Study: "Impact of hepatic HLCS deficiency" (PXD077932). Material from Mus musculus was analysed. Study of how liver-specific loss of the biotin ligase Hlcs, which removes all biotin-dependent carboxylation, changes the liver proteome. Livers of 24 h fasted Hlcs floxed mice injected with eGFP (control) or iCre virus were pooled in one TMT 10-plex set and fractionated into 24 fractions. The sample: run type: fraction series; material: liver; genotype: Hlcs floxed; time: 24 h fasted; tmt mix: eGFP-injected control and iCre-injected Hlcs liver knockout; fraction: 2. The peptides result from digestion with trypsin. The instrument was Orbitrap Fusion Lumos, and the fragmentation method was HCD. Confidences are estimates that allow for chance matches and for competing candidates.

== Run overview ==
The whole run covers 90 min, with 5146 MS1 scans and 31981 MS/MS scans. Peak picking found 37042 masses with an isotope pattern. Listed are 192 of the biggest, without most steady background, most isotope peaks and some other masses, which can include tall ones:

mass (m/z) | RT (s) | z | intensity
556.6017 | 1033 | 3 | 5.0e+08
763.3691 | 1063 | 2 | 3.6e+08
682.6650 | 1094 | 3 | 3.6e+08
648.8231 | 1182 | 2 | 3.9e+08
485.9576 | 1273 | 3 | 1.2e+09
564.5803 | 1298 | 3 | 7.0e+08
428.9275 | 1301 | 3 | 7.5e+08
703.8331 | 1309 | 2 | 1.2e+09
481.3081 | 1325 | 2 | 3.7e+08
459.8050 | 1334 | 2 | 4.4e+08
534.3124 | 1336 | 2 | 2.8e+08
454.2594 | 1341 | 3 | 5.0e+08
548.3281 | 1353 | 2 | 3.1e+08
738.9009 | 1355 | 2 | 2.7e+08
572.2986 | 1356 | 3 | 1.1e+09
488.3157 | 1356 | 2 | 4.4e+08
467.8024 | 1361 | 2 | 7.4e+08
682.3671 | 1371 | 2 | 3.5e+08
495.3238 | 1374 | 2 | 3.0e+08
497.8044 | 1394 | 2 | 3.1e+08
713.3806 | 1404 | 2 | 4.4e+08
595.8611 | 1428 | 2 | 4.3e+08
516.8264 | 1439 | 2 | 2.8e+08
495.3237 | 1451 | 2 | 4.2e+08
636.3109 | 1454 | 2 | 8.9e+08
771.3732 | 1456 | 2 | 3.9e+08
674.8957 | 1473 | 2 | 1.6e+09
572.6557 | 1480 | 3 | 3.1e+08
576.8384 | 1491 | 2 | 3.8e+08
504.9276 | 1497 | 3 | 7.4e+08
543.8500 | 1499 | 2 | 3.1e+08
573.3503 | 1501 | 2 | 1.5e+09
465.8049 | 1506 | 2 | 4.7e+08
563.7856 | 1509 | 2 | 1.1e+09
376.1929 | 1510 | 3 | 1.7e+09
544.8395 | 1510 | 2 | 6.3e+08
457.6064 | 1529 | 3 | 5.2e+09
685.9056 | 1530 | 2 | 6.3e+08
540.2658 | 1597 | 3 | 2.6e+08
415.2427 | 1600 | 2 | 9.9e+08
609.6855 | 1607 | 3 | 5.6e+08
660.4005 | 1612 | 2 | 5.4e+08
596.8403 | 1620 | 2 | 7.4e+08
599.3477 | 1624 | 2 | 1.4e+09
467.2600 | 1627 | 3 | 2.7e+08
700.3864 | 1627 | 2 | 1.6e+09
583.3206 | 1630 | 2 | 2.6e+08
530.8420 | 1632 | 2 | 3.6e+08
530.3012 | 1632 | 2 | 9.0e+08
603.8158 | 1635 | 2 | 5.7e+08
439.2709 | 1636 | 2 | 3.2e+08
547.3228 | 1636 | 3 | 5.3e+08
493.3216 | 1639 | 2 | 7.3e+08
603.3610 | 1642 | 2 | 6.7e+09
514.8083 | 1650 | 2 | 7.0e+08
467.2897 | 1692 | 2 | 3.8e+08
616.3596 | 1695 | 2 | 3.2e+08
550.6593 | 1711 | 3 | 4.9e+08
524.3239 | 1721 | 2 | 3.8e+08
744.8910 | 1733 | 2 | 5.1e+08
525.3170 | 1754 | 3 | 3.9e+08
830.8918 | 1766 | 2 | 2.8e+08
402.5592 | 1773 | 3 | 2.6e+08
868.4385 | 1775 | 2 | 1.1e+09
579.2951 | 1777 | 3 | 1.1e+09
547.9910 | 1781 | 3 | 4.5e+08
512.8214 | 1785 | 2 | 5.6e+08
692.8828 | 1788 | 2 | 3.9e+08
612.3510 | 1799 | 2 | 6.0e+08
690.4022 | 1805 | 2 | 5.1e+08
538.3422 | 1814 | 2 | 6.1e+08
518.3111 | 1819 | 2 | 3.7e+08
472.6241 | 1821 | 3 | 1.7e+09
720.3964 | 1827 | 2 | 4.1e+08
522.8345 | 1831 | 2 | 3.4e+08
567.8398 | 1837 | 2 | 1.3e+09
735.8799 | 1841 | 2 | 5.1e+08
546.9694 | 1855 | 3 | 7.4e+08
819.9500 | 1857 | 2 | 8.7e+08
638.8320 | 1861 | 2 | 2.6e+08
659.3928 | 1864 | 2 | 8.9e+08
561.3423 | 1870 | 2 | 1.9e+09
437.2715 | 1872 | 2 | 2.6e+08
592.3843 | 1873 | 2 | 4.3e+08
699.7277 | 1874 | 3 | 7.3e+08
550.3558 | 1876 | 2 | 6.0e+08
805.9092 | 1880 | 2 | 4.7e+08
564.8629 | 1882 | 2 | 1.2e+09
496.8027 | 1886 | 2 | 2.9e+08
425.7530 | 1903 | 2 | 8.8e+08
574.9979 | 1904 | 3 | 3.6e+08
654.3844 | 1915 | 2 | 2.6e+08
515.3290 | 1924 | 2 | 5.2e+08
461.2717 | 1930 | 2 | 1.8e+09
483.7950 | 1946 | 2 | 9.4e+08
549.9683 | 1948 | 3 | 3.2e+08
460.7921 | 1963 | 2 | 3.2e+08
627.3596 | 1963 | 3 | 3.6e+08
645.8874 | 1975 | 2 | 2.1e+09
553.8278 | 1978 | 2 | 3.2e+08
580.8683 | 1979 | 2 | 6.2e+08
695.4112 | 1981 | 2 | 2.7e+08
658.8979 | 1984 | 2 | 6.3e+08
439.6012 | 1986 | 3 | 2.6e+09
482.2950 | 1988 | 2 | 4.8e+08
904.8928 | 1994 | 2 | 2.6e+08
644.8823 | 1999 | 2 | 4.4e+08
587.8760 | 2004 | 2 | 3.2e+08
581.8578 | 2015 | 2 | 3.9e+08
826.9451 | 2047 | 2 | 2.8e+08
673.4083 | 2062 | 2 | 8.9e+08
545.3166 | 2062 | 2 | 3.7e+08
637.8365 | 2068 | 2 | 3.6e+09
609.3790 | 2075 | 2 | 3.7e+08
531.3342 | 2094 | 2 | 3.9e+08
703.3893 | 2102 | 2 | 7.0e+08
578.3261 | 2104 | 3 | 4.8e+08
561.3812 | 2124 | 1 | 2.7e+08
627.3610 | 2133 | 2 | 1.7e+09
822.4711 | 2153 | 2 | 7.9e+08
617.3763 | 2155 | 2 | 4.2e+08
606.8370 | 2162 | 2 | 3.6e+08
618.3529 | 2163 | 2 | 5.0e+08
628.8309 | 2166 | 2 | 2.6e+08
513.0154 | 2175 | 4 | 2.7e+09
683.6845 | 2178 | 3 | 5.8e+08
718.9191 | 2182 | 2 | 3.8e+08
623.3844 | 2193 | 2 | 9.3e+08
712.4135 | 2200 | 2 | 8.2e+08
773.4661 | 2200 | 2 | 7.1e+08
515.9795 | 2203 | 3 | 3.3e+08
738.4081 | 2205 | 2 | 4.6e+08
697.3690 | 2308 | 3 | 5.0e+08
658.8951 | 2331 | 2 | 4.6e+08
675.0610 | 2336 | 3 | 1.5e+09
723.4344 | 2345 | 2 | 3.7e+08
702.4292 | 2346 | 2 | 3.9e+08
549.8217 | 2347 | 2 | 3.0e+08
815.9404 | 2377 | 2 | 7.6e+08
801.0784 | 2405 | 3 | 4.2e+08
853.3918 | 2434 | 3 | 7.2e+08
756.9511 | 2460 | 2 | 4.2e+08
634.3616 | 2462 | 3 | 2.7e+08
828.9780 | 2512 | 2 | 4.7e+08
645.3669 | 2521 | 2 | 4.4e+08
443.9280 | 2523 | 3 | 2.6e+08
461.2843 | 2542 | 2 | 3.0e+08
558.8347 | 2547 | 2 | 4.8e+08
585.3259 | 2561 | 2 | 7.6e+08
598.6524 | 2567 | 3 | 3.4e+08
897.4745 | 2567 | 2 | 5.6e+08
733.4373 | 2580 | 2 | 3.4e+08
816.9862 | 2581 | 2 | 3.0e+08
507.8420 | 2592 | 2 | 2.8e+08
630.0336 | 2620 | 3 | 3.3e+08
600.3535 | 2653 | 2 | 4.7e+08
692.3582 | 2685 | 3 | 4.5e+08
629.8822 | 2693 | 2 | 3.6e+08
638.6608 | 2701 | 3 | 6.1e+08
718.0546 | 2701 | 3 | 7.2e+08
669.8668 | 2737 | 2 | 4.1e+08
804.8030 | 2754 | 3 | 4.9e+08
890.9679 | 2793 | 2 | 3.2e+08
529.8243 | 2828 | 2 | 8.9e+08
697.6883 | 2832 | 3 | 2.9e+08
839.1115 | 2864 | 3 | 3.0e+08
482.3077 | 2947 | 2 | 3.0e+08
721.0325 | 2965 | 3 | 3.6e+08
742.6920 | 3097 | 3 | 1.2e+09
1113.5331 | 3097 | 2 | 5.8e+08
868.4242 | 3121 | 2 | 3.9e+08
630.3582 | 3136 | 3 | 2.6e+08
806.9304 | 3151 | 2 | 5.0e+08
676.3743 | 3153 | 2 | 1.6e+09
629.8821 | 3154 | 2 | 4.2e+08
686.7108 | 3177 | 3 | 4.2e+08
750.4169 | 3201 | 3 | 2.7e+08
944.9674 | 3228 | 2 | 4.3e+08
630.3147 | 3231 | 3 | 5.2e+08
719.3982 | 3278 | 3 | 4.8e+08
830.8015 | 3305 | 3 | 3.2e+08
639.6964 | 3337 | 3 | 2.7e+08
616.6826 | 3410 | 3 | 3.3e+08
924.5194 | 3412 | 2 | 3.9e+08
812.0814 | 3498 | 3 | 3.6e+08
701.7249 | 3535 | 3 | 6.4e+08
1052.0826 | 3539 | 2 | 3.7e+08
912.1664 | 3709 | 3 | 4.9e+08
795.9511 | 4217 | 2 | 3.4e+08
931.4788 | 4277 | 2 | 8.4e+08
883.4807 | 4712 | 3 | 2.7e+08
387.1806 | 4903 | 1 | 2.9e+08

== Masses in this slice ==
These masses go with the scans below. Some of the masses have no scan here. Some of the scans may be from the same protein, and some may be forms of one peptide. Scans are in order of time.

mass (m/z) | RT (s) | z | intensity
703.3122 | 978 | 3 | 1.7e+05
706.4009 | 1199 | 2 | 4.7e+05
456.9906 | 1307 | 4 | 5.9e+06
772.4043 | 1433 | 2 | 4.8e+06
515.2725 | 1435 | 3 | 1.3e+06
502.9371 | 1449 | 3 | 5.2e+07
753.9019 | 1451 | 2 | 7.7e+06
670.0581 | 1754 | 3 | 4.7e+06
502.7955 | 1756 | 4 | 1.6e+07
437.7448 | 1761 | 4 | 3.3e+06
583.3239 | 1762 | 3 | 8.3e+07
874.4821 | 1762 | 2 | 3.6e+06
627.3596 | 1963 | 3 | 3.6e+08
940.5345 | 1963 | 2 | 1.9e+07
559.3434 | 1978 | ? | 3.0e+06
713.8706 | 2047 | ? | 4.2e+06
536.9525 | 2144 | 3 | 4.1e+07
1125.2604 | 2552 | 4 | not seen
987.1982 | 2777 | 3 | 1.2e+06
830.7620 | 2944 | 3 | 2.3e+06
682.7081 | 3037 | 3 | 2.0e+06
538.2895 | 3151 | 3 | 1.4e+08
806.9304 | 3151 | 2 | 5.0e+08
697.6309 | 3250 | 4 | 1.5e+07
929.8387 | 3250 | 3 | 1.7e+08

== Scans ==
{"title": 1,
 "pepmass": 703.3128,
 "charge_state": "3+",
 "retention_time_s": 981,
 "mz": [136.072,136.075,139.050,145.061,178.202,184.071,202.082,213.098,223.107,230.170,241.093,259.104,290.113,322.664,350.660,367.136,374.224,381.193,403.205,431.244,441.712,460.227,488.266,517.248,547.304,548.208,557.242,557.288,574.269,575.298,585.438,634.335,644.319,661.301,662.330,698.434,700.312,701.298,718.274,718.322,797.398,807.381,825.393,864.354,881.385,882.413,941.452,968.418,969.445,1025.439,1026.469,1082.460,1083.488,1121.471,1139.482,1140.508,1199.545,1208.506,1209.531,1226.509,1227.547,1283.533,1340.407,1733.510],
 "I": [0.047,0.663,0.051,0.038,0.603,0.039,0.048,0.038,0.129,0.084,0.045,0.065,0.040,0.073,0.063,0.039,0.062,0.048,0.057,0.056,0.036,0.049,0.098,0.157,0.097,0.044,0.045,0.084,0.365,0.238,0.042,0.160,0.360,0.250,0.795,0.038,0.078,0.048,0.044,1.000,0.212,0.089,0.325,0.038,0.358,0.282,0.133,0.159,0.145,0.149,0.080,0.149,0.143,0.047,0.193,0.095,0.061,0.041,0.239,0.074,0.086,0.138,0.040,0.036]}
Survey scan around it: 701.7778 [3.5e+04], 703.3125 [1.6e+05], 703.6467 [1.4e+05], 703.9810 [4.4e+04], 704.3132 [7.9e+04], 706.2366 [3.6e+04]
ID: [+229.1629]-GSGGSSYGSGGGSYGSGGGGGGGR
Chance of being right: 99%
Assignments:
m/z 136.075: imm(Y)
m/z 145.061: internal SG
m/z 184.071: internal SGG-H2O
m/z 202.082: internal SGG
m/z 230.170: tag ion
m/z 259.104: internal GSGG
m/z 350.660: y10-H2O²⁺
m/z 374.224: b2
m/z 403.205: y5
m/z 431.244: b3
m/z 460.227: y6
m/z 488.266: b4
m/z 517.248: y7
m/z 547.304: a5
m/z 557.242: y8-NH3
m/z 557.288: b5-H2O
m/z 574.269: y8
m/z 575.298: b5
m/z 634.335: a6
m/z 644.319: b6-H2O
m/z 661.301: y9
m/z 662.330: b6
m/z 700.312: y10-H2O
m/z 701.298: y10-NH3
m/z 718.322: y10
m/z 797.398: a7
m/z 807.381: b7-H2O
m/z 825.393: b7
m/z 864.354: y11-NH3
m/z 881.385: y11
m/z 882.413: b8
m/z 941.452: a9
m/z 968.418: y12
m/z 969.445: b9
m/z 1025.439: y13
m/z 1026.469: b10
m/z 1082.460: y14
m/z 1083.488: b11
m/z 1121.471: y15-H2O
m/z 1139.482: y15
m/z 1140.508: b12
m/z 1199.545: a13
m/z 1208.506: y16-H2O
m/z 1209.531: b13-H2O
m/z 1226.509: y16
m/z 1227.547: b13
m/z 1283.533: y17

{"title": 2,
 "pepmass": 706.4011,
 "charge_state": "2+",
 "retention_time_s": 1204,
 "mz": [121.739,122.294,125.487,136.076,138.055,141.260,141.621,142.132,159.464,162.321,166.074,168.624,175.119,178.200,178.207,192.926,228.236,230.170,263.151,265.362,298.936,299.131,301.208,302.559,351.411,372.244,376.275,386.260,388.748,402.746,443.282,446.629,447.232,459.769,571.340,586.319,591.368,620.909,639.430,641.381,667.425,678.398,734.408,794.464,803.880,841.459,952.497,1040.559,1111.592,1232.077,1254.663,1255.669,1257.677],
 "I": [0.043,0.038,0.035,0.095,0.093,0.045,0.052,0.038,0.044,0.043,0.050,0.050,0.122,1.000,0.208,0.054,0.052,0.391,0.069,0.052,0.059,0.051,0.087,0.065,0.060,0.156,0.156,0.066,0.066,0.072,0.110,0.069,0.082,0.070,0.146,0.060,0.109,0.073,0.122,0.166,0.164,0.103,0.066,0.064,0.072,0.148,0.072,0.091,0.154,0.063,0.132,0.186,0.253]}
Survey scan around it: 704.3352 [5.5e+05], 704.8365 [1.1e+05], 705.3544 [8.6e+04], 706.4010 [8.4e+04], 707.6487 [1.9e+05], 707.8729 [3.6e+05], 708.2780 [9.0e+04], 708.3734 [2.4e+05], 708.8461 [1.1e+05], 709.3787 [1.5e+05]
ID: [+229.1629]-AAAQYSSQK[+229.1629]
Chance of being right: 99%
Assignments:
m/z 136.076: imm(Y)
m/z 230.170: tag ion
m/z 301.208: b1
m/z 372.244: b2
m/z 376.275: y1
m/z 443.282: b3
m/z 571.340: b4
m/z 591.368: y3
m/z 678.398: y4
m/z 734.408: b5
m/z 841.459: y5
m/z 952.497: y6-NH3
m/z 1040.559: y7
m/z 1111.592: y8

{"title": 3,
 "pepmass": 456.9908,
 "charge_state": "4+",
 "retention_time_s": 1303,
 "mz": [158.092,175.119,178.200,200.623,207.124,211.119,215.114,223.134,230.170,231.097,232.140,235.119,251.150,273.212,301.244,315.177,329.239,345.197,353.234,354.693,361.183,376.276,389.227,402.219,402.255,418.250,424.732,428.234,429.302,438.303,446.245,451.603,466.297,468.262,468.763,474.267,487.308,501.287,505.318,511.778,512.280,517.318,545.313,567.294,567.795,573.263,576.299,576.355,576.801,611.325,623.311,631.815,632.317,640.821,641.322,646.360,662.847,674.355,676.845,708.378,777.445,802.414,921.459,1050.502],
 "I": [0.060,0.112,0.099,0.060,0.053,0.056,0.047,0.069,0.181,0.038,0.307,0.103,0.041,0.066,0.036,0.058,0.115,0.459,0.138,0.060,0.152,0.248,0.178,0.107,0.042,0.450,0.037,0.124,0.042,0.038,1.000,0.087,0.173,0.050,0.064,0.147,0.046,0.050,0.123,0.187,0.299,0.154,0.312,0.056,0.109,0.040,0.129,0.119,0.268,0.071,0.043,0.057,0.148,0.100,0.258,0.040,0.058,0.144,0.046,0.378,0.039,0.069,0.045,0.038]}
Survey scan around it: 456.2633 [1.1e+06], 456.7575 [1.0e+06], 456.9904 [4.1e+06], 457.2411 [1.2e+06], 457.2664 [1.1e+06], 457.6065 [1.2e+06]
ID: [+229.1629]-DTVEESARPHLEGR
Chance of being right: 99%
Assignments:
m/z 158.092: y1-NH3
m/z 175.119: y1
m/z 207.124: internal PH-CO
m/z 215.114: y2-NH3
m/z 230.170: tag ion
m/z 232.140: y2
m/z 235.119: internal PH
m/z 251.150: internal HL
m/z 315.177: internal SAR
m/z 345.197: b1
m/z 354.693: y6²⁺
m/z 361.183: y3
m/z 418.250: a2
m/z 428.234: b2-H2O
m/z 446.245: b2
m/z 468.262: y8²⁺
m/z 474.267: y4
m/z 511.778: y9²⁺
m/z 517.318: a3
m/z 545.313: b3
m/z 567.294: y10-H2O²⁺
m/z 576.299: y10²⁺
m/z 611.325: y5
m/z 631.815: y11-H2O²⁺
m/z 640.821: y11²⁺
m/z 646.360: a4
m/z 674.355: b4
m/z 708.378: y6

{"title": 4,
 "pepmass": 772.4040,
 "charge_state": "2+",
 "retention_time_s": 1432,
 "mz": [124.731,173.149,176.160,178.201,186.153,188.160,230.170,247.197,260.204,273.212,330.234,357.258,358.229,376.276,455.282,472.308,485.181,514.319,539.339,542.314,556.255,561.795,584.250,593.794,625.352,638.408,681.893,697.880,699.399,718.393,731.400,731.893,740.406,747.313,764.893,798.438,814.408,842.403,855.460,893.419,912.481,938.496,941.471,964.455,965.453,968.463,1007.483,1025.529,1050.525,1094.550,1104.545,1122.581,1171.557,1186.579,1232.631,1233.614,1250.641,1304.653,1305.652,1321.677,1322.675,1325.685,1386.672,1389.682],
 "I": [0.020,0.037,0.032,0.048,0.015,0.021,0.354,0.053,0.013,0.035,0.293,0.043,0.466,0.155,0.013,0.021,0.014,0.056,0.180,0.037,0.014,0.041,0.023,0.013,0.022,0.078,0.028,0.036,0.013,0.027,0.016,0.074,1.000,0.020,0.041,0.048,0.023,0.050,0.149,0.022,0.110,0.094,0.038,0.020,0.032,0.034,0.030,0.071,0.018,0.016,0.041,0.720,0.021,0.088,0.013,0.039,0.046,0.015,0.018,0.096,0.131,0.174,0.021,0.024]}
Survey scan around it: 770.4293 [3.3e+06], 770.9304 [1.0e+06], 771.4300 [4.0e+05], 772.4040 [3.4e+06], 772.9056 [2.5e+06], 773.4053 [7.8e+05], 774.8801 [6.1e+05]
ID: [+229.1629]-QPSM[+15.9949]GC[+57.0215]VYK[+229.1629]
Chance of being right: 99%
Assignments:
m/z 230.170: tag ion
m/z 330.234: a1
m/z 358.229: b1
m/z 376.276: y1
m/z 455.282: b2
m/z 514.319: a3
m/z 539.339: y2
m/z 542.314: b3
m/z 561.795: y8-CH4SO²⁺
m/z 593.794: y8²⁺
m/z 625.352: b4-CH4SO
m/z 638.408: y3
m/z 740.406: prec-CH4SO²⁺
m/z 798.438: y4
m/z 842.403: b6-CH4SO
m/z 855.460: y5
m/z 938.496: y6-CH4SO
m/z 941.471: b7-CH4SO
m/z 1025.529: y7-CH4SO
m/z 1122.581: y8-CH4SO
m/z 1186.579: y8

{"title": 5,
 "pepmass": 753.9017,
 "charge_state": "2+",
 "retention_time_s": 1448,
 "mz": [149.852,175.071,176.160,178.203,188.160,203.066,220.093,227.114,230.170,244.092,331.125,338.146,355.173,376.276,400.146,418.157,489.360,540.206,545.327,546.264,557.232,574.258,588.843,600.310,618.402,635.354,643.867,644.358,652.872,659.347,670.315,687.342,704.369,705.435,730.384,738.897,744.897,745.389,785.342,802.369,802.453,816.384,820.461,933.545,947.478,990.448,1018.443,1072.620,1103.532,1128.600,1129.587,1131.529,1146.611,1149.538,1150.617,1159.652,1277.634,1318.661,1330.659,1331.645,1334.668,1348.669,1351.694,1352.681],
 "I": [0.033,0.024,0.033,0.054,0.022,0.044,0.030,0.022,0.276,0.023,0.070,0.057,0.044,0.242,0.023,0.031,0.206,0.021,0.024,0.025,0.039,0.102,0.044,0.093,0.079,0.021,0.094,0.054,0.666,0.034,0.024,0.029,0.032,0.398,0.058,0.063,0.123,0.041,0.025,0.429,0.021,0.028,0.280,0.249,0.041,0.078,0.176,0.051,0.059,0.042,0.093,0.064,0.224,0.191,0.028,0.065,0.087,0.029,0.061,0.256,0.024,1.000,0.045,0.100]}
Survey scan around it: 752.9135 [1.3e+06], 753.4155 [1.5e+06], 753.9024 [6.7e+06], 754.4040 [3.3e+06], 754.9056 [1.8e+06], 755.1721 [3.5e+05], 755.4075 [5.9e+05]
ID: SDQSRLDSELK[+229.1629]
Chance of being right: 99%
Assignments:
m/z 175.071: a2
m/z 203.066: b2
m/z 230.170: tag ion
m/z 244.092: internal DQ
m/z 331.125: b3
m/z 376.276: y1
m/z 400.146: b4-H2O
m/z 418.157: b4
m/z 489.360: y2
m/z 545.327: y7²⁺
m/z 546.264: a5
m/z 557.232: b5-NH3
m/z 574.258: b5
m/z 588.843: y8²⁺
m/z 618.402: y3
m/z 643.867: y9-H2O²⁺
m/z 644.358: y9-NH3²⁺
m/z 652.872: y9²⁺
m/z 659.347: a6
m/z 670.315: b6-NH3
m/z 687.342: b6
m/z 705.435: y4
m/z 744.897: prec-H2O²⁺
m/z 745.389: prec-NH3²⁺
m/z 785.342: b7-NH3
m/z 802.369: b7
m/z 802.453: y5-H2O
m/z 820.461: y5
m/z 933.545: y6
m/z 990.448: a9
m/z 1018.443: b9
m/z 1072.620: y7-NH3
m/z 1103.532: a10
m/z 1131.529: b10
m/z 1159.652: y8-NH3

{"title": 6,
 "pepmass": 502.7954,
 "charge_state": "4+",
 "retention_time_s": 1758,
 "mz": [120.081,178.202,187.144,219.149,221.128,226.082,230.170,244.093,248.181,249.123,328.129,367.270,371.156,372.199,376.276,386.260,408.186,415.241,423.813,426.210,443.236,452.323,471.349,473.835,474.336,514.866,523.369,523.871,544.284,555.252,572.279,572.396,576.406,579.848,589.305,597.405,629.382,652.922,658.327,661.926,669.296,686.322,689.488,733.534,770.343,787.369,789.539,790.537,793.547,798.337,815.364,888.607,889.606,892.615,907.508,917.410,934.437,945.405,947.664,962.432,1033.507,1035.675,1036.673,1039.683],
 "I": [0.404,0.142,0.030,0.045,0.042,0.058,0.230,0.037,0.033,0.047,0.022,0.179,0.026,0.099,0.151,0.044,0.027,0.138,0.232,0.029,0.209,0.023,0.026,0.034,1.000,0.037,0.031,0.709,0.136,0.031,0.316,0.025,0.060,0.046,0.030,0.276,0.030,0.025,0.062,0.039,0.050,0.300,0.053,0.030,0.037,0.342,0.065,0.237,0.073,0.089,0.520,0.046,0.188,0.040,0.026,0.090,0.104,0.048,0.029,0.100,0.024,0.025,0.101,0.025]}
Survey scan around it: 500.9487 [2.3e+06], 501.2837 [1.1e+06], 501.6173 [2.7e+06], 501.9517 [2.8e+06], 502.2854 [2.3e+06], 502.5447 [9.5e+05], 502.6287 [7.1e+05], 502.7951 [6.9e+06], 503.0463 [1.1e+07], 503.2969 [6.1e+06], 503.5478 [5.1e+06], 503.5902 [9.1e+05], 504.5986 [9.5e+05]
ID: RTNAENEFVTIK[+229.1629]K[+229.1629]
Chance of being right: 99%
Assignments:
m/z 120.081: imm(F)
m/z 226.082: internal EN-H2O
m/z 230.170: tag ion
m/z 244.093: internal EN
m/z 367.270: y2²⁺
m/z 372.199: b3
m/z 376.276: y1
m/z 408.186: b7²⁺
m/z 415.241: a4
m/z 423.813: y3²⁺
m/z 426.210: b4-NH3
m/z 443.236: b4
m/z 471.349: internal IK[+229.1629]
m/z 474.336: y4²⁺
m/z 514.866: y5-H2O²⁺
m/z 523.871: y5²⁺
m/z 544.284: a5
m/z 555.252: b5-NH3
m/z 572.279: b5
m/z 572.396: internal TIK[+229.1629]
m/z 597.405: y6²⁺
m/z 652.922: y7-H2O²⁺
m/z 658.327: a6
m/z 661.926: y7²⁺
m/z 669.296: b6-NH3
m/z 686.322: b6
m/z 733.534: y2
m/z 787.369: a7
m/z 798.337: b7-NH3
m/z 815.364: b7
m/z 934.437: a8
m/z 945.405: b8-NH3
m/z 947.664: y4
m/z 962.432: b8

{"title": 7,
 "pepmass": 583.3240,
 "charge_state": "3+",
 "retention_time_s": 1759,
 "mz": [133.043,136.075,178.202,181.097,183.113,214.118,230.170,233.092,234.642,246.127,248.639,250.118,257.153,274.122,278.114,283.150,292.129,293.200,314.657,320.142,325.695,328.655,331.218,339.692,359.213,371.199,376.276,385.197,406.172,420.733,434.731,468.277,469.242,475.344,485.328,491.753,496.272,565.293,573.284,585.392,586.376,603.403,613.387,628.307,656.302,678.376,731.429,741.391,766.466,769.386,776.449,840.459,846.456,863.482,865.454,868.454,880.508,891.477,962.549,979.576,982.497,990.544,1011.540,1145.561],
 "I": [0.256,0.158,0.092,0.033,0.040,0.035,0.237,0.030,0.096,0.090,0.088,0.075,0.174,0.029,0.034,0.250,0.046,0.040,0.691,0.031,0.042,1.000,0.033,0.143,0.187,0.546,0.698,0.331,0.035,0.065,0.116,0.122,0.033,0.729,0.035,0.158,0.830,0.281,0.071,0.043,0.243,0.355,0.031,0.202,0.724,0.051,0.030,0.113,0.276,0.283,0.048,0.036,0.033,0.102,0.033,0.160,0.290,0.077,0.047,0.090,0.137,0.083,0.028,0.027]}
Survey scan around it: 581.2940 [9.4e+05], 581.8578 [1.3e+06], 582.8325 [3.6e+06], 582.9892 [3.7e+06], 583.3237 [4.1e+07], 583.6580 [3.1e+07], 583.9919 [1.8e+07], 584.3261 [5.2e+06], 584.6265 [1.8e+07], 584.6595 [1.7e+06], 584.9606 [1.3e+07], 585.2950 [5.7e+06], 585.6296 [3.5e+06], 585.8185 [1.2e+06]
ID: [+229.1629]-EHC[+57.0215]IVNYQVK[+229.1629]
Chance of being right: 99%
Assignments:
m/z 133.043: imm(C(cam))
m/z 136.075: imm(Y)
m/z 214.118: internal VN
m/z 230.170: tag ion
m/z 246.127: internal C[+57.0215]I-CO
m/z 248.639: b2²⁺
m/z 250.118: internal NY-CO
m/z 274.122: internal C[+57.0215]I
m/z 278.114: internal NY
m/z 292.129: internal YQ
m/z 328.655: b3²⁺
m/z 331.218: a1
m/z 359.213: b1
m/z 376.276: y1
m/z 385.197: b4²⁺
m/z 406.172: internal NYQ
m/z 434.731: b5²⁺
m/z 468.277: a2
m/z 475.344: y2
m/z 491.753: b6²⁺
m/z 496.272: b2
m/z 573.284: b7²⁺
m/z 585.392: y3-H2O
m/z 586.376: y3-NH3
m/z 603.403: y3
m/z 628.307: a3
m/z 656.302: b3
m/z 741.391: a4
m/z 766.466: y4
m/z 769.386: b4
m/z 840.459: a5
m/z 863.482: y5-NH3
m/z 868.454: b5
m/z 880.508: y5
m/z 962.549: y6-NH3
m/z 979.576: y6
m/z 982.497: b6
m/z 1145.561: b7

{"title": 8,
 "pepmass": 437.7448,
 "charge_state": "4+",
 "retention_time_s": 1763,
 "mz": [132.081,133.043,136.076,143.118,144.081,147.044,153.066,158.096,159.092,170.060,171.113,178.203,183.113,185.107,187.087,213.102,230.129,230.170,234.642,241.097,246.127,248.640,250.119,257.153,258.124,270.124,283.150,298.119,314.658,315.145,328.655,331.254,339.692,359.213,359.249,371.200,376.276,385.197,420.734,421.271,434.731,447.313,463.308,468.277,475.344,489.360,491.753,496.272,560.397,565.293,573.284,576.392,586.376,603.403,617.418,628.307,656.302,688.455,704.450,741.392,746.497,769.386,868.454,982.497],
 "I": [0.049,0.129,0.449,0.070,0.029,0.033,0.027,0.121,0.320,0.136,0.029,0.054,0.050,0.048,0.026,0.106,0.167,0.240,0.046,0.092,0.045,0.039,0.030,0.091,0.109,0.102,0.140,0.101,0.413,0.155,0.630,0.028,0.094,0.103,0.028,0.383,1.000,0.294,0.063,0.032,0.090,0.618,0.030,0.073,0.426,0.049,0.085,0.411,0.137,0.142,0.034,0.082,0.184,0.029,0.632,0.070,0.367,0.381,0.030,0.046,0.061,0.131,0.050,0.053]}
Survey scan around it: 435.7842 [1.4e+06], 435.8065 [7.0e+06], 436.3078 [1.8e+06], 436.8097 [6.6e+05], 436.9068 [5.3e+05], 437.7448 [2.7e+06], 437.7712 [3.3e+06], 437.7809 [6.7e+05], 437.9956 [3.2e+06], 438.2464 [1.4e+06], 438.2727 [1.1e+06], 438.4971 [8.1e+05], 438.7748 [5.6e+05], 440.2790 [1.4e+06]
Same neutral mass as scan 7, in a different charge state and at about the same time. The peaks in common include scan 7's b5, b5²⁺, b6, b6²⁺, b7²⁺, y1, y2 and y3.
ID: [+229.1629]-EHC[+57.0215]IVNYQVK[+229.1629]
Chance of being right: 99%
Assignments:
m/z 133.043: imm(C(cam))
m/z 136.076: imm(Y)
m/z 230.170: tag ion
m/z 248.640: b2²⁺
m/z 328.655: b3²⁺
m/z 359.213: b1
m/z 359.249: y1-NH3
m/z 376.276: y1
m/z 385.197: b4²⁺
m/z 434.731: b5²⁺
m/z 468.277: a2
m/z 475.344: y2
m/z 491.753: b6²⁺
m/z 496.272: b2
m/z 573.284: b7²⁺
m/z 586.376: y3-NH3
m/z 603.403: y3
m/z 628.307: a3
m/z 656.302: b3
m/z 741.392: a4
m/z 769.386: b4
m/z 868.454: b5
m/z 982.497: b6

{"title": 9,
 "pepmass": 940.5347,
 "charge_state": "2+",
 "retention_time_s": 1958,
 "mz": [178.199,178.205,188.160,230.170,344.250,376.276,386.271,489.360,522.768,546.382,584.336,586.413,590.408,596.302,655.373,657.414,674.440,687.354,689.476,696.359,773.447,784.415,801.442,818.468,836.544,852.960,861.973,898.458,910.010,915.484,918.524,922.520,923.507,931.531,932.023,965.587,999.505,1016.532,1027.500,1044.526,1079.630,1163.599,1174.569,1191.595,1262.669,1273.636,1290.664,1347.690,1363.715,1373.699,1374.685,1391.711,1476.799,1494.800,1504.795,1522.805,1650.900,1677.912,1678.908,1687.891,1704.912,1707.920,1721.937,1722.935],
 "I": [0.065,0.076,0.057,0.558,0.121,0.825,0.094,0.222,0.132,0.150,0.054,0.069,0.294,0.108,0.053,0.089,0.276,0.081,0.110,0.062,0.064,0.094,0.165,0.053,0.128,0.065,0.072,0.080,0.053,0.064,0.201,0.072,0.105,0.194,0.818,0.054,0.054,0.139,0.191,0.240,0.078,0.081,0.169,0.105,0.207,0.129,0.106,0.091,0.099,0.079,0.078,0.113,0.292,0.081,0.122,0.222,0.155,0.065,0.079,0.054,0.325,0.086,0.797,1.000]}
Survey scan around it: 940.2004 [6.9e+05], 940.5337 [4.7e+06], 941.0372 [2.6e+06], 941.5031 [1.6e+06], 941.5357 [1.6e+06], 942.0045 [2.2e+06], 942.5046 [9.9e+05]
ID: [+229.1629]-RTNAENEFVTIK[+229.1629]
Chance of being right: 99%
Assignments:
m/z 230.170: tag ion
m/z 376.276: y1
m/z 386.271: b1
m/z 489.360: y2
m/z 522.768: b7²⁺
m/z 584.336: b3-NH3
m/z 590.408: y3
m/z 596.302: b8²⁺
m/z 655.373: b4-NH3
m/z 687.354: b10-H2O²⁺
m/z 689.476: y4
m/z 696.359: b10²⁺
m/z 773.447: a5
m/z 784.415: b5-NH3
m/z 801.442: b5
m/z 836.544: y5
m/z 898.458: b6-NH3
m/z 915.484: b6
m/z 931.531: prec-H2O²⁺
m/z 932.023: prec-NH3²⁺
m/z 965.587: y6
m/z 1016.532: a7
m/z 1027.500: b7-NH3
m/z 1044.526: b7
m/z 1079.630: y7
m/z 1163.599: a8
m/z 1174.569: b8-NH3
m/z 1191.595: b8
m/z 1262.669: a9
m/z 1273.636: b9-NH3
m/z 1290.664: b9
m/z 1363.715: a10
m/z 1373.699: b10-H2O
m/z 1374.685: b10-NH3
m/z 1391.711: b10
m/z 1476.799: y11-H2O
m/z 1494.800: y11
m/z 1504.795: b11

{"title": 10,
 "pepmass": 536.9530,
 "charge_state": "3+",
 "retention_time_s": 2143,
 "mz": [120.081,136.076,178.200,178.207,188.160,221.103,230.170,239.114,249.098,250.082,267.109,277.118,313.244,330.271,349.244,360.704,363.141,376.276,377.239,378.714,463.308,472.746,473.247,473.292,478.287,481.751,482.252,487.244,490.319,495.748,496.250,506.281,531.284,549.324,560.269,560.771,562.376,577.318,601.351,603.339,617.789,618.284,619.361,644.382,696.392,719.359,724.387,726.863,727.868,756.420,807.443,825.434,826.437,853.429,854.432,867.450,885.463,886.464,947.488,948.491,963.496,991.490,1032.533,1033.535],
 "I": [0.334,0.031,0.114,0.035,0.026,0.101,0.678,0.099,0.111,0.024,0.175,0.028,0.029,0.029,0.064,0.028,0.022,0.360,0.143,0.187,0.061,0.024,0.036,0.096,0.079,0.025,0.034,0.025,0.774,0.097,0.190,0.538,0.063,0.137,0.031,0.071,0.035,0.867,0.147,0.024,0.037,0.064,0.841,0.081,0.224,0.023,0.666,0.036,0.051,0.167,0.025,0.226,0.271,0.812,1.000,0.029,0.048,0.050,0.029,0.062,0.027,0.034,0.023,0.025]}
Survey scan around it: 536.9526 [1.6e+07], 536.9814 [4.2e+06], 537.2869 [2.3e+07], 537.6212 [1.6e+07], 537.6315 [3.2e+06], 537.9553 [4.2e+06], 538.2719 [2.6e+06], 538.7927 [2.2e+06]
ID: [+229.1629]-FEAFEHENK[+229.1629]
Chance of being right: 99%
Assignments:
m/z 120.081: imm(F)
m/z 230.170: tag ion
m/z 239.114: internal EH-CO
m/z 249.098: internal EH-H2O
m/z 267.109: internal EH
m/z 277.118: internal FE
m/z 349.244: a1
m/z 376.276: y1
m/z 377.239: b1
m/z 378.714: y4²⁺
m/z 473.292: y2-NH3
m/z 478.287: a2
m/z 490.319: y2
m/z 495.748: b6²⁺
m/z 506.281: b2
m/z 549.324: a3
m/z 560.269: b7²⁺
m/z 577.318: b3
m/z 601.351: y3-H2O
m/z 619.361: y3
m/z 696.392: a4
m/z 724.387: b4
m/z 756.420: y4
m/z 825.434: a5
m/z 853.429: b5
m/z 867.450: y5-H2O
m/z 885.463: y5
m/z 886.464: y5 M+1
m/z 1032.533: y6
m/z 1033.535: y6 M+1

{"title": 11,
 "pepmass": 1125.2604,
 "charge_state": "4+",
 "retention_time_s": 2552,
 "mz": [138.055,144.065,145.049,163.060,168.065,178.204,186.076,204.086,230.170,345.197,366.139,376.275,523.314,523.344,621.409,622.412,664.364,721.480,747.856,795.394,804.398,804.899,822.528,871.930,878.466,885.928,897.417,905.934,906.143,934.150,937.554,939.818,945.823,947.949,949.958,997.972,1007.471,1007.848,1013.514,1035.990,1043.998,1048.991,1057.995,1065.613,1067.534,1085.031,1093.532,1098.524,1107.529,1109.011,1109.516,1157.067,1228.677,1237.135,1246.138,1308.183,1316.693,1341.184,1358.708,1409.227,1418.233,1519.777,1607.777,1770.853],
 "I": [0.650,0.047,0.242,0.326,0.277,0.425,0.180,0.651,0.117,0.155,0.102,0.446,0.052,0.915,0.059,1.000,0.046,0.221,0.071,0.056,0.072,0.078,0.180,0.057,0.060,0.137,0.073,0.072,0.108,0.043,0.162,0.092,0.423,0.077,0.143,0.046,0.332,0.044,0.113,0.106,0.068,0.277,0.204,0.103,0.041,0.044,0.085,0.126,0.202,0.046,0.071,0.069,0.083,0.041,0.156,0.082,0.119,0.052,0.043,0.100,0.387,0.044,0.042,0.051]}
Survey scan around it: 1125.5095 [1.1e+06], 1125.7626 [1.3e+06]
ID: [+229.1629]-DYRPSAGN[+1864.6342]NSLYQDTVVFK[+229.1629] at M+1
Chance of being right: 90%
Assignments:
m/z 138.055: ox HexNAc fragment
m/z 144.065: ox HexNAc fragment
m/z 168.065: ox HexNAc-2H2O
m/z 186.076: ox HexNAc-H2O
m/z 204.086: ox HexNAc
m/z 230.170: tag ion
m/z 345.197: b1
m/z 366.139: ox HexHexNAc
m/z 376.275: y1
m/z 523.344: y2
m/z 622.412: y3
m/z 664.364: b3
m/z 721.480: y4
m/z 822.528: y5
m/z 897.417: b14-NH3²⁺
m/z 905.934: b14²⁺
m/z 937.554: y6
m/z 945.823: Y1³⁺
m/z 947.949: b15-NH3²⁺
m/z 1013.514: Y2³⁺
m/z 1065.613: y7
m/z 1067.534: Y3³⁺
m/z 1228.677: y8
m/z 1316.693: Y0²⁺
m/z 1418.233: Y1²⁺
m/z 1519.777: Y2²⁺

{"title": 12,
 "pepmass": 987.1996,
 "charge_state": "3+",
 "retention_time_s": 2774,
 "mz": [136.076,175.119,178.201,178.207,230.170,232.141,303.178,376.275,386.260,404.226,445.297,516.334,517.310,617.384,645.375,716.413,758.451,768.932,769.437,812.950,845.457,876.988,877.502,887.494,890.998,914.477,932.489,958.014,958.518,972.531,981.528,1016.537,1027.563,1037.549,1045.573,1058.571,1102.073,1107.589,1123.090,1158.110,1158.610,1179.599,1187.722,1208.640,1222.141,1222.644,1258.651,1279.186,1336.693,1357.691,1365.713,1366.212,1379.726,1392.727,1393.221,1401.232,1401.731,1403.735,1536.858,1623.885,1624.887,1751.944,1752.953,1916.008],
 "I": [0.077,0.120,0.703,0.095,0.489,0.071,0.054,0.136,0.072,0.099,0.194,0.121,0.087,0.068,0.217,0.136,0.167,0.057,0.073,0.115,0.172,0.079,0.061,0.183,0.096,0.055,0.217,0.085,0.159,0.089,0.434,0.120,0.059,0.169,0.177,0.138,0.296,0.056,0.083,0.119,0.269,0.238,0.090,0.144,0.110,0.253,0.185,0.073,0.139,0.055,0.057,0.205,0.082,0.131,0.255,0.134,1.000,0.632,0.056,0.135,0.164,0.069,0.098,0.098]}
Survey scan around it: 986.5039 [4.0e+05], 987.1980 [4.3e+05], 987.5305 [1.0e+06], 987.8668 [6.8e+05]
ID: SK[+229.1629]AEAESLYQSK[+229.1629]YEELQITAGR
Chance of being right: 99%
Assignments:
m/z 136.076: imm(Y)
m/z 175.119: y1
m/z 230.170: tag ion
m/z 232.141: y2
m/z 303.178: y3
m/z 404.226: y4
m/z 445.297: b2
m/z 516.334: b3
m/z 517.310: y5
m/z 617.384: a4
m/z 645.375: b4
m/z 716.413: b5
m/z 758.451: y7
m/z 768.932: y11²⁺
m/z 769.437: y11²⁺ M+1
m/z 845.457: b6
m/z 887.494: y8
m/z 890.998: b12²⁺
m/z 914.477: b7-H2O
m/z 932.489: b7
m/z 958.014: y14²⁺
m/z 958.518: y14²⁺ M+1
m/z 972.531: b13²⁺
m/z 981.528: prec-NH3³⁺
m/z 1016.537: y9
m/z 1027.563: b8-H2O
m/z 1045.573: b8
m/z 1158.110: b16²⁺
m/z 1158.610: b16²⁺ M+1
m/z 1179.599: y10
m/z 1208.640: b9
m/z 1222.141: b17²⁺
m/z 1222.644: b17²⁺ M+1
m/z 1336.693: b10
m/z 1536.858: y11
m/z 1623.885: y12
m/z 1624.887: y12 M+1
m/z 1751.944: y13
m/z 1752.953: y13 M+1

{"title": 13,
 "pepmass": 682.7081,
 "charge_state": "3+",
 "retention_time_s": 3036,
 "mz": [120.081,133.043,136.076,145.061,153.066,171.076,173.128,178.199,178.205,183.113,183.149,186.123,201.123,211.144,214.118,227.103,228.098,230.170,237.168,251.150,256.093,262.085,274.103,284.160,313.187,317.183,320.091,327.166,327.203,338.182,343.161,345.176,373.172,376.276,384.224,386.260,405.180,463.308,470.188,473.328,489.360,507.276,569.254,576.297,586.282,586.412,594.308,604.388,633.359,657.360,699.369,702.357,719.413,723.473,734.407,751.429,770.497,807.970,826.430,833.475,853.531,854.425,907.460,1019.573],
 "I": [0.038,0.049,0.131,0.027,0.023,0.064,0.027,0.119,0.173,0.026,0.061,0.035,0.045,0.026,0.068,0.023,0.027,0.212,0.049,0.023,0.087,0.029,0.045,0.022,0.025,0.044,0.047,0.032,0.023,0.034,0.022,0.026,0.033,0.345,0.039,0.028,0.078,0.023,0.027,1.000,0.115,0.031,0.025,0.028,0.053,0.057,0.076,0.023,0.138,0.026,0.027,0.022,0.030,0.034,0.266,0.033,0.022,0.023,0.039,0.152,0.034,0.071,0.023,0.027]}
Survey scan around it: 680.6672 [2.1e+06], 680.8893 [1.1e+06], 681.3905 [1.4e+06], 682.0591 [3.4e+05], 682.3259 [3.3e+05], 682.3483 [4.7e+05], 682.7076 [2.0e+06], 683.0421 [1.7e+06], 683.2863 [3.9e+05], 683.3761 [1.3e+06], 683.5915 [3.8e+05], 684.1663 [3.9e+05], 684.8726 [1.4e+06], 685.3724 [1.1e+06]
ID: GSEVNVIGIGTSVVTC[+57.0215]PK[+229.1629]
Chance of being right: 99%
Assignments:
m/z 133.043: imm(C(cam))
m/z 145.061: b2
m/z 173.128: internal VT-CO
m/z 183.113: internal VT-H2O
m/z 186.123: internal VN-CO
m/z 201.123: internal VT
m/z 214.118: internal VN
m/z 230.170: tag ion
m/z 237.168: y2²⁺
m/z 256.093: b3-H2O
m/z 262.085: internal TC[+57.0215]
m/z 274.103: b3
m/z 313.187: internal VNV
m/z 317.183: y3²⁺
m/z 327.203: internal NVI
m/z 343.161: internal EVN
m/z 345.176: a4
m/z 373.172: b4
m/z 376.276: y1
m/z 384.224: internal NVIG
m/z 470.188: b5-NH3
m/z 473.328: y2
m/z 569.254: b6-NH3
m/z 586.282: b6
m/z 633.359: y3
m/z 699.369: b7
m/z 734.407: y4
m/z 833.475: y5
m/z 1019.573: y7

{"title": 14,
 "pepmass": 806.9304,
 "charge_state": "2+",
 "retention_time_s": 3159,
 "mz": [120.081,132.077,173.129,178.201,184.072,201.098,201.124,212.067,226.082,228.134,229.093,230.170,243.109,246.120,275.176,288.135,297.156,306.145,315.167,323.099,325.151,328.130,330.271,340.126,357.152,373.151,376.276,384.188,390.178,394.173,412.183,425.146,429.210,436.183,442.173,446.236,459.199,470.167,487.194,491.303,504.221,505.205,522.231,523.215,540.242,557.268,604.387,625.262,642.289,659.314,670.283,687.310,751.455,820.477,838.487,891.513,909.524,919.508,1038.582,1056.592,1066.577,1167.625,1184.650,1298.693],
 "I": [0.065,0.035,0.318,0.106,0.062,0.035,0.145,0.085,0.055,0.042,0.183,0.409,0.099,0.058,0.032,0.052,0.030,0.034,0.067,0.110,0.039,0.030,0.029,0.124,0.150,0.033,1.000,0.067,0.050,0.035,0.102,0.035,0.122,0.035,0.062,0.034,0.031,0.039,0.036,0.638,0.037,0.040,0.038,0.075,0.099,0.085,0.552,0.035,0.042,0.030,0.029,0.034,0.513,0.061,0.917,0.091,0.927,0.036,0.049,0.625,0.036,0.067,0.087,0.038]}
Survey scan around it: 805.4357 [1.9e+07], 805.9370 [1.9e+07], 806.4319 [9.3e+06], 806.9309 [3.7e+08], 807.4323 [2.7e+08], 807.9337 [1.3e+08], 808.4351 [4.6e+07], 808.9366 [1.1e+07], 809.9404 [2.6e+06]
ID: SLNNQFASFIDK[+229.1629]
Chance of being right: 99%
Assignments:
m/z 120.081: imm(F)
m/z 173.129: a2
m/z 201.098: internal NN-CO
m/z 201.124: b2
m/z 228.134: internal LN
m/z 229.093: internal NN
m/z 230.170: tag ion
m/z 243.109: internal NQ
m/z 288.135: internal FAS-H2O
m/z 297.156: b3-H2O
m/z 306.145: internal FAS
m/z 315.167: b3
m/z 357.152: internal NNQ
m/z 376.276: y1
m/z 390.178: internal NQF
m/z 412.183: b4-NH3
m/z 429.210: b4
m/z 491.303: y2
m/z 504.221: internal NNQF
m/z 540.242: b5-NH3
m/z 557.268: b5
m/z 604.387: y3
m/z 687.310: b6-NH3
m/z 751.455: y4
m/z 820.477: y5-H2O
m/z 838.487: y5
m/z 891.513: y6-H2O
m/z 909.524: y6
m/z 1038.582: y7-H2O
m/z 1056.592: y7
m/z 1167.625: y8-NH3
m/z 1184.650: y8
m/z 1298.693: y9

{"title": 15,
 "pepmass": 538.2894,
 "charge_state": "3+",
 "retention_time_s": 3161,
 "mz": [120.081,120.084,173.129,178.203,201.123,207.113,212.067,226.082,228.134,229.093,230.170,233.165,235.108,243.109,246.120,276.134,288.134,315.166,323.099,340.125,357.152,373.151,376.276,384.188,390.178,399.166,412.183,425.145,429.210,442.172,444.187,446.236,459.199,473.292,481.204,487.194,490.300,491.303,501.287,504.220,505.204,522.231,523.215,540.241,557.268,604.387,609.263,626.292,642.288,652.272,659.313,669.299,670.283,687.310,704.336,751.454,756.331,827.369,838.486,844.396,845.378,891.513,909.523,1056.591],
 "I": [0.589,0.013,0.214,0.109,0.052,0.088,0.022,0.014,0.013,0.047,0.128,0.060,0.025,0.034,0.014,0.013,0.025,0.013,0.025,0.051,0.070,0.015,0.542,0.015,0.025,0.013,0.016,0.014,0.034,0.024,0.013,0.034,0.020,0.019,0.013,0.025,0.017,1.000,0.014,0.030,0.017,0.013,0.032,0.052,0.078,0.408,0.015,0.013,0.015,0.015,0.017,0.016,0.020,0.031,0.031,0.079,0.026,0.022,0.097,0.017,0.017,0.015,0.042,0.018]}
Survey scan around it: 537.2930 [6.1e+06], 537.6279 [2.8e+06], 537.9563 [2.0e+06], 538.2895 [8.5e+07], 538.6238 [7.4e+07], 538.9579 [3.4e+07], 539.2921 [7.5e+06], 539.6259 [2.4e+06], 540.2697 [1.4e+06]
The same neutral mass as scan 14, in a different charge state and at about the same time. The peaks in common include that scan's b5, y1, y2, y3, y4, y5, y6 and y7.
ID: SLNNQFASFIDK[+229.1629]
Chance of being right: 99%
Assignments:
m/z 120.081: imm(F)
m/z 173.129: a2
m/z 201.123: b2
m/z 207.113: internal SF-CO
m/z 228.134: internal LN
m/z 229.093: internal NN
m/z 230.170: tag ion
m/z 235.108: internal SF
m/z 243.109: internal NQ
m/z 276.134: internal QF
m/z 315.166: b3
m/z 357.152: internal NNQ
m/z 376.276: y1
m/z 390.178: internal NQF
m/z 412.183: b4-NH3
m/z 429.210: b4
m/z 473.292: y2-H2O
m/z 491.303: y2
m/z 504.220: internal NNQF
m/z 540.241: b5-NH3
m/z 557.268: b5
m/z 604.387: y3
m/z 687.310: b6-NH3
m/z 704.336: b6
m/z 751.454: y4
m/z 838.486: y5
m/z 844.396: b8-H2O
m/z 845.378: b8-NH3
m/z 891.513: y6-H2O
m/z 909.523: y6
m/z 1056.591: y7

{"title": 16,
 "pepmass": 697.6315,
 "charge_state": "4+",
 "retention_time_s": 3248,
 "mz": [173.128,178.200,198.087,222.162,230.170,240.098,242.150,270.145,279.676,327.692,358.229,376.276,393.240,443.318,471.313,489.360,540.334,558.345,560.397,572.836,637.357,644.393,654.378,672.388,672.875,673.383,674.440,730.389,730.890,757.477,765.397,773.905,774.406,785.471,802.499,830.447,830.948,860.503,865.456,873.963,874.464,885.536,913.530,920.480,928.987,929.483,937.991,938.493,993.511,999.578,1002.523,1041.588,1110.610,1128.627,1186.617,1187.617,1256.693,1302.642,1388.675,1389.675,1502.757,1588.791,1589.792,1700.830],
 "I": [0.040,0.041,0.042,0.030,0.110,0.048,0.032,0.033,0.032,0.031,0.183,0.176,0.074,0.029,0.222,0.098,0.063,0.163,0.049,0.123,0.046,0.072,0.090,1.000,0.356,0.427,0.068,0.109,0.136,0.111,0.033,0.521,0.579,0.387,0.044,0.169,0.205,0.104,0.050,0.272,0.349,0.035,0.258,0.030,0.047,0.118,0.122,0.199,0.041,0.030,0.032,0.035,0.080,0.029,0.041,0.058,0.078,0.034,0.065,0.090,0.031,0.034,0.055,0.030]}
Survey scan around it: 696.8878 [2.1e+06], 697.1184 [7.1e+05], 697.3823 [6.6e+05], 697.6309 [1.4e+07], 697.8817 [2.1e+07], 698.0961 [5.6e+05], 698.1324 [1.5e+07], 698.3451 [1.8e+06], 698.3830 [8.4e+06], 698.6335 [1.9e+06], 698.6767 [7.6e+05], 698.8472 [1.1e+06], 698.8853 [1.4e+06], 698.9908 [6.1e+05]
ID: [+229.1629]-QISNLQQSISDAEQRGENALK[+229.1629]
Chance of being right: 99%
Assignments:
m/z 230.170: tag ion
m/z 242.150: internal LQ
m/z 358.229: b1
m/z 376.276: y1
m/z 393.240: y5-H2O²⁺
m/z 443.318: a2
m/z 471.313: b2
m/z 489.360: y2
m/z 540.334: b3-H2O
m/z 558.345: b3
m/z 560.397: y3
m/z 572.836: y8²⁺
m/z 637.357: y9²⁺
m/z 644.393: a4
m/z 654.378: b4-H2O
m/z 672.388: b4
m/z 672.875: y10²⁺
m/z 673.383: y10²⁺ M+1
m/z 674.440: y4
m/z 730.389: y11²⁺
m/z 730.890: y11²⁺ M+1
m/z 757.477: a5
m/z 765.397: y12-NH3²⁺
m/z 773.905: y12²⁺
m/z 774.406: y12²⁺ M+1
m/z 785.471: b5
m/z 830.447: y13²⁺
m/z 830.948: y13²⁺ M+1
m/z 860.503: y6
m/z 865.456: y14-NH3²⁺
m/z 873.963: y14²⁺
m/z 874.464: y14²⁺ M+1
m/z 885.536: a6
m/z 913.530: b6
m/z 928.987: y15-H2O²⁺
m/z 929.483: y15-NH3²⁺
m/z 937.991: y15²⁺
m/z 938.493: y15²⁺ M+1
m/z 993.511: y16-NH3²⁺
m/z 999.578: y7-NH3
m/z 1041.588: b7
m/z 1110.610: b8-H2O
m/z 1128.627: b8

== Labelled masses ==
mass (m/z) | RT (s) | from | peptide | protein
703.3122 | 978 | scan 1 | [+229.1629]-GSGGSSYGSGGGSYGSGGGGGGGR | KRT1 of Homo sapiens (or a close relative), a contaminant
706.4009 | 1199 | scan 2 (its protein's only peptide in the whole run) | [+229.1629]-AAAQYSSQK[+229.1629] | Pkp2 (rests on one peptide)
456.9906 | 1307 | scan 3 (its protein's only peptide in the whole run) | [+229.1629]-DTVEESARPHLEGR | Ndufv3 (rests on one peptide)
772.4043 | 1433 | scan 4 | [+229.1629]-QPSM[+15.9949]GC[+57.0215]VYK[+229.1629] | Naprt
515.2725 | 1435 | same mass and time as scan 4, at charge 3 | [+229.1629]-QPSM[+15.9949]GC[+57.0215]VYK[+229.1629] | Naprt
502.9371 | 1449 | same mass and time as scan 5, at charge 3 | SDQSRLDSELK[+229.1629] | KRT1 of Homo sapiens (or a close relative), a contaminant
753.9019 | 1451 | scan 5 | SDQSRLDSELK[+229.1629] | KRT1 of Homo sapiens (or a close relative), a contaminant
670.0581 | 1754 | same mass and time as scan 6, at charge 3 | RTNAENEFVTIK[+229.1629]K[+229.1629] | KRT1 of Homo sapiens (or a close relative), a contaminant
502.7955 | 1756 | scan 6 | RTNAENEFVTIK[+229.1629]K[+229.1629] | KRT1 of Homo sapiens (or a close relative), a contaminant
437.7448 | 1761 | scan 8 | [+229.1629]-EHC[+57.0215]IVNYQVK[+229.1629] | Cmbl
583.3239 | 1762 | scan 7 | [+229.1629]-EHC[+57.0215]IVNYQVK[+229.1629] | Cmbl
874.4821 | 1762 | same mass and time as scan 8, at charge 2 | [+229.1629]-EHC[+57.0215]IVNYQVK[+229.1629] | Cmbl
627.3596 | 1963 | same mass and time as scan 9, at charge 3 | [+229.1629]-RTNAENEFVTIK[+229.1629] | KRT1 of Homo sapiens (or a close relative), a contaminant
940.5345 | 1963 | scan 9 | [+229.1629]-RTNAENEFVTIK[+229.1629] | KRT1 of Homo sapiens (or a close relative), a contaminant
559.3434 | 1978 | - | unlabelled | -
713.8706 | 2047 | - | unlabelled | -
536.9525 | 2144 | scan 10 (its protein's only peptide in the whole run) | [+229.1629]-FEAFEHENK[+229.1629] | Vps29 (rests on one peptide)
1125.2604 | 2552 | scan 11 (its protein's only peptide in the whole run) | [+229.1629]-DYRPSAGN[+1864.6342]NSLYQDTVVFK[+229.1629] at M+1 | Apoh (rests on one peptide)
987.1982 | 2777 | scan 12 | SK[+229.1629]AEAESLYQSK[+229.1629]YEELQITAGR | KRT1 of Homo sapiens (or a close relative), a contaminant
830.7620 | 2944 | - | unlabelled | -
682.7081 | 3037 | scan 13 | GSEVNVIGIGTSVVTC[+57.0215]PK[+229.1629] | Naprt
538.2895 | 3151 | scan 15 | SLNNQFASFIDK[+229.1629] | KRT1 of Homo sapiens (or a close relative), a contaminant
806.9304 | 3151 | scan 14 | SLNNQFASFIDK[+229.1629] | KRT1 of Homo sapiens (or a close relative), a contaminant
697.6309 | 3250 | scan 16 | [+229.1629]-QISNLQQSISDAEQRGENALK[+229.1629] | KRT1 of Homo sapiens (or a close relative), a contaminant
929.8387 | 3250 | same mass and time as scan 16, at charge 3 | [+229.1629]-QISNLQQSISDAEQRGENALK[+229.1629] | KRT1 of Homo sapiens (or a close relative), a contaminant

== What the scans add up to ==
- Scans 1, 5, 6, 9, 12, 14, 15 and 16: 7 peptides of Keratin, type II cytoskeletal 1 (KRT1, P04264, Homo sapiens), a common contaminant. These scans cover residues 186-197, 247-257, 277-289, 365-386, 418-438 and 526-549 of its 644 residues.
- Scans 4 and 13: 2 peptides of Nicotinate phosphoribosyltransferase (Naprt, Q8CC86). These scans cover residues 370-396 of its 538 residues.